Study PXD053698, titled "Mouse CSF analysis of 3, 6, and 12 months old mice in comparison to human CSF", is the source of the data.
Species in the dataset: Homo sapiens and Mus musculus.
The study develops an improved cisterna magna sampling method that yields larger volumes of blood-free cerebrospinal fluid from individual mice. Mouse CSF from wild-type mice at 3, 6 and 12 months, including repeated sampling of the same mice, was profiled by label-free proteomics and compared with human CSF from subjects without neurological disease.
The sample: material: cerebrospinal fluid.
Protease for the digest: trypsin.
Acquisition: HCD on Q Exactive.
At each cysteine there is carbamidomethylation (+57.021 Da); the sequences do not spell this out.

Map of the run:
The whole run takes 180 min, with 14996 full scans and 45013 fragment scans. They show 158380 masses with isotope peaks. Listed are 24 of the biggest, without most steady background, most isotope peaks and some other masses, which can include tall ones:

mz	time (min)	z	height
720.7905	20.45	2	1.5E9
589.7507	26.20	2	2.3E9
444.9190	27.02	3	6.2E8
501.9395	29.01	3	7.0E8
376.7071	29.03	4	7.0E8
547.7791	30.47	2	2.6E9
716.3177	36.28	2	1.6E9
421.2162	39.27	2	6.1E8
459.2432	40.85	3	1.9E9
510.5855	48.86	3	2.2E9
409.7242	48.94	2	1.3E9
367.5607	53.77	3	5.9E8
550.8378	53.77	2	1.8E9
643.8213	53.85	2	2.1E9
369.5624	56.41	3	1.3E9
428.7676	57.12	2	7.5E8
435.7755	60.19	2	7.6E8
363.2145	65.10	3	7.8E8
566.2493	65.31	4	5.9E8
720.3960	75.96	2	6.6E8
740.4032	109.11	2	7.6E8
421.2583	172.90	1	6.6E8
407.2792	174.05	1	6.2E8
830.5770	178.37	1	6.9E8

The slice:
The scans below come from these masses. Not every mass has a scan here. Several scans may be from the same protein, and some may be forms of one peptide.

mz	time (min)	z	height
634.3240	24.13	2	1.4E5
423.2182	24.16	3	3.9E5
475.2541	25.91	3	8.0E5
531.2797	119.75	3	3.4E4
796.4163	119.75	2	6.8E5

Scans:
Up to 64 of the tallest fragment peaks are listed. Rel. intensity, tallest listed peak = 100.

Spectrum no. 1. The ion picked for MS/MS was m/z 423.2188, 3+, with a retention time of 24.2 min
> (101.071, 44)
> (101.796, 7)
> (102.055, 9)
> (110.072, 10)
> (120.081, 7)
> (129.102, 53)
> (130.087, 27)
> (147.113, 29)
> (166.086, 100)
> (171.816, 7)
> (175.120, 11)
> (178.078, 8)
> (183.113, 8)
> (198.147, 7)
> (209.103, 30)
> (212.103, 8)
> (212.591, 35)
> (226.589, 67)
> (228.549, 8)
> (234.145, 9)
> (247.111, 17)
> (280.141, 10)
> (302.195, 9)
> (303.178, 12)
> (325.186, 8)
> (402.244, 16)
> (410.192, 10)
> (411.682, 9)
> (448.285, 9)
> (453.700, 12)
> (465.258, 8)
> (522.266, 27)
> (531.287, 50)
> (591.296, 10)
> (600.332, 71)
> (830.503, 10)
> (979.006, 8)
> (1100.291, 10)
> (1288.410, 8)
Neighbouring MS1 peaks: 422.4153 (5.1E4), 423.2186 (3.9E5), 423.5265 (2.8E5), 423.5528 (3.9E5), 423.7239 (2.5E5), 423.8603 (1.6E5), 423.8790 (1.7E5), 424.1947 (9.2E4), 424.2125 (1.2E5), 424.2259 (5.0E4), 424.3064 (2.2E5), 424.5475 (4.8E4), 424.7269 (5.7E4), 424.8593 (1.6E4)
Annotated peaks: 175.120 is y1, 303.178 is y2, 402.244 is y3, 531.287 is y4, 209.103 is b2, 280.141 is b3, 522.266 is b5, 591.296 is b6-H2O, 101.071 is imm(Q), 102.055 is imm(E), 110.072 is imm(H)
ID: AHAELSQEVQR (prob. 0.99)
Source protein: N-acetylglucosamine-1-phosphotransferase subunit gamma (Gnptg, Q6S5C2)

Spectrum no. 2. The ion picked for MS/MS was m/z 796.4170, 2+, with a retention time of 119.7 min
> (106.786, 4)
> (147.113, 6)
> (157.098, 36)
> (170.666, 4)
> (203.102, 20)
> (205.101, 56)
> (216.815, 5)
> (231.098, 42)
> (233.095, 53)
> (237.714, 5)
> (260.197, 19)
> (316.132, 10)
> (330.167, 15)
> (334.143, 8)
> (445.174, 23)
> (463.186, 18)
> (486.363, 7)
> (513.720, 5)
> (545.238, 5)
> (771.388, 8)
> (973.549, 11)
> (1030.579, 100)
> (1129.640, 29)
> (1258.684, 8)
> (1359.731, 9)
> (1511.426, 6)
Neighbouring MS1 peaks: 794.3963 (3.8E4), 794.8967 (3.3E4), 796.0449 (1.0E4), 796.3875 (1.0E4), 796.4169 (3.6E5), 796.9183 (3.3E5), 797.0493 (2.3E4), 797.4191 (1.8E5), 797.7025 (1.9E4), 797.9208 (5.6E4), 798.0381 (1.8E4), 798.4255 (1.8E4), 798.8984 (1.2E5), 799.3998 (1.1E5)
Annotated peaks: 147.113 is y1, 260.197 is y2, 486.363 is y4, 973.549 is y9, 1030.579 is y10, 1129.640 is y11, 1258.684 is y12, 1359.731 is y13, 233.095 is b2, 334.143 is b3, 463.186 is b4, 316.132 is b3-H2O, 445.174 is b4-H2O, 205.101 is a2, 157.098 is internal VG, 203.102 is internal TE-CO, 231.098 is internal TE, 330.167 is internal TEV
ID: TMTEVGGSVEDLILK (prob. 0.99)
Source protein: Cathepsin D (Ctsd, P18242)

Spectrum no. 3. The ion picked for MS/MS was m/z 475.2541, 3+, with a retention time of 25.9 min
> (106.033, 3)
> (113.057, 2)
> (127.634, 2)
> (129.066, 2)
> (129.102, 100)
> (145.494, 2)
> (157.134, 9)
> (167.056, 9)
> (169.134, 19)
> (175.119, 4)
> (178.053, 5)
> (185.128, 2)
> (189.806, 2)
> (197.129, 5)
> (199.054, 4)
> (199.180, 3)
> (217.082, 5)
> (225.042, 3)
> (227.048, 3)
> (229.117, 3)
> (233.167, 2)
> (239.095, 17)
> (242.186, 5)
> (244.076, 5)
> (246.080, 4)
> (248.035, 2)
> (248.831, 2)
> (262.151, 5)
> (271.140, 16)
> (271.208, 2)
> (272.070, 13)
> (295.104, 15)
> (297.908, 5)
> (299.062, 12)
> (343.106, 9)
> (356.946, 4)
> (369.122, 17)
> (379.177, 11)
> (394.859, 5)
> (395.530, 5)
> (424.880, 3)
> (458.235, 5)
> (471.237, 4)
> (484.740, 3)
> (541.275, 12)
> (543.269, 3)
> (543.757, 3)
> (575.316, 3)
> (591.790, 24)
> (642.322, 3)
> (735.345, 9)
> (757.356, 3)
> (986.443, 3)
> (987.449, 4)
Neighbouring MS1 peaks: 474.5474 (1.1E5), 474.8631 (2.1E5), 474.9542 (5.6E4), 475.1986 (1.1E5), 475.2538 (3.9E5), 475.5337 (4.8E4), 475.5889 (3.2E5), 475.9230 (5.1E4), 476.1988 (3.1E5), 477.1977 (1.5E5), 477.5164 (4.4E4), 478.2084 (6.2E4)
Annotated peaks: 175.119 is y1, 262.151 is y2, 575.316 is y5, 735.345 is y6, 986.443 is y9, 591.790 is y11++, 394.859 is y11+++, 242.186 is b2, 987.449 is y9 13C
ID: LKPVGGHCALESR (prob. 0.90)
Source protein: Factor VII-activating protease (Habp2, Q8K0D2)

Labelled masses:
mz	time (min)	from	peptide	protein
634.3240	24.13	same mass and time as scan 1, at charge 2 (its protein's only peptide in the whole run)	AHAELSQEVQR	Gnptg (rests on one peptide)
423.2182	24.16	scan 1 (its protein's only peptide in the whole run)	AHAELSQEVQR	Gnptg (rests on one peptide)
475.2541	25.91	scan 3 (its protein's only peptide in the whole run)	LKPVGGHCALESR	Habp2 (rests on one peptide)
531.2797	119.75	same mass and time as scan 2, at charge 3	TMTEVGGSVEDLILK	Ctsd
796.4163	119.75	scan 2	TMTEVGGSVEDLILK	Ctsd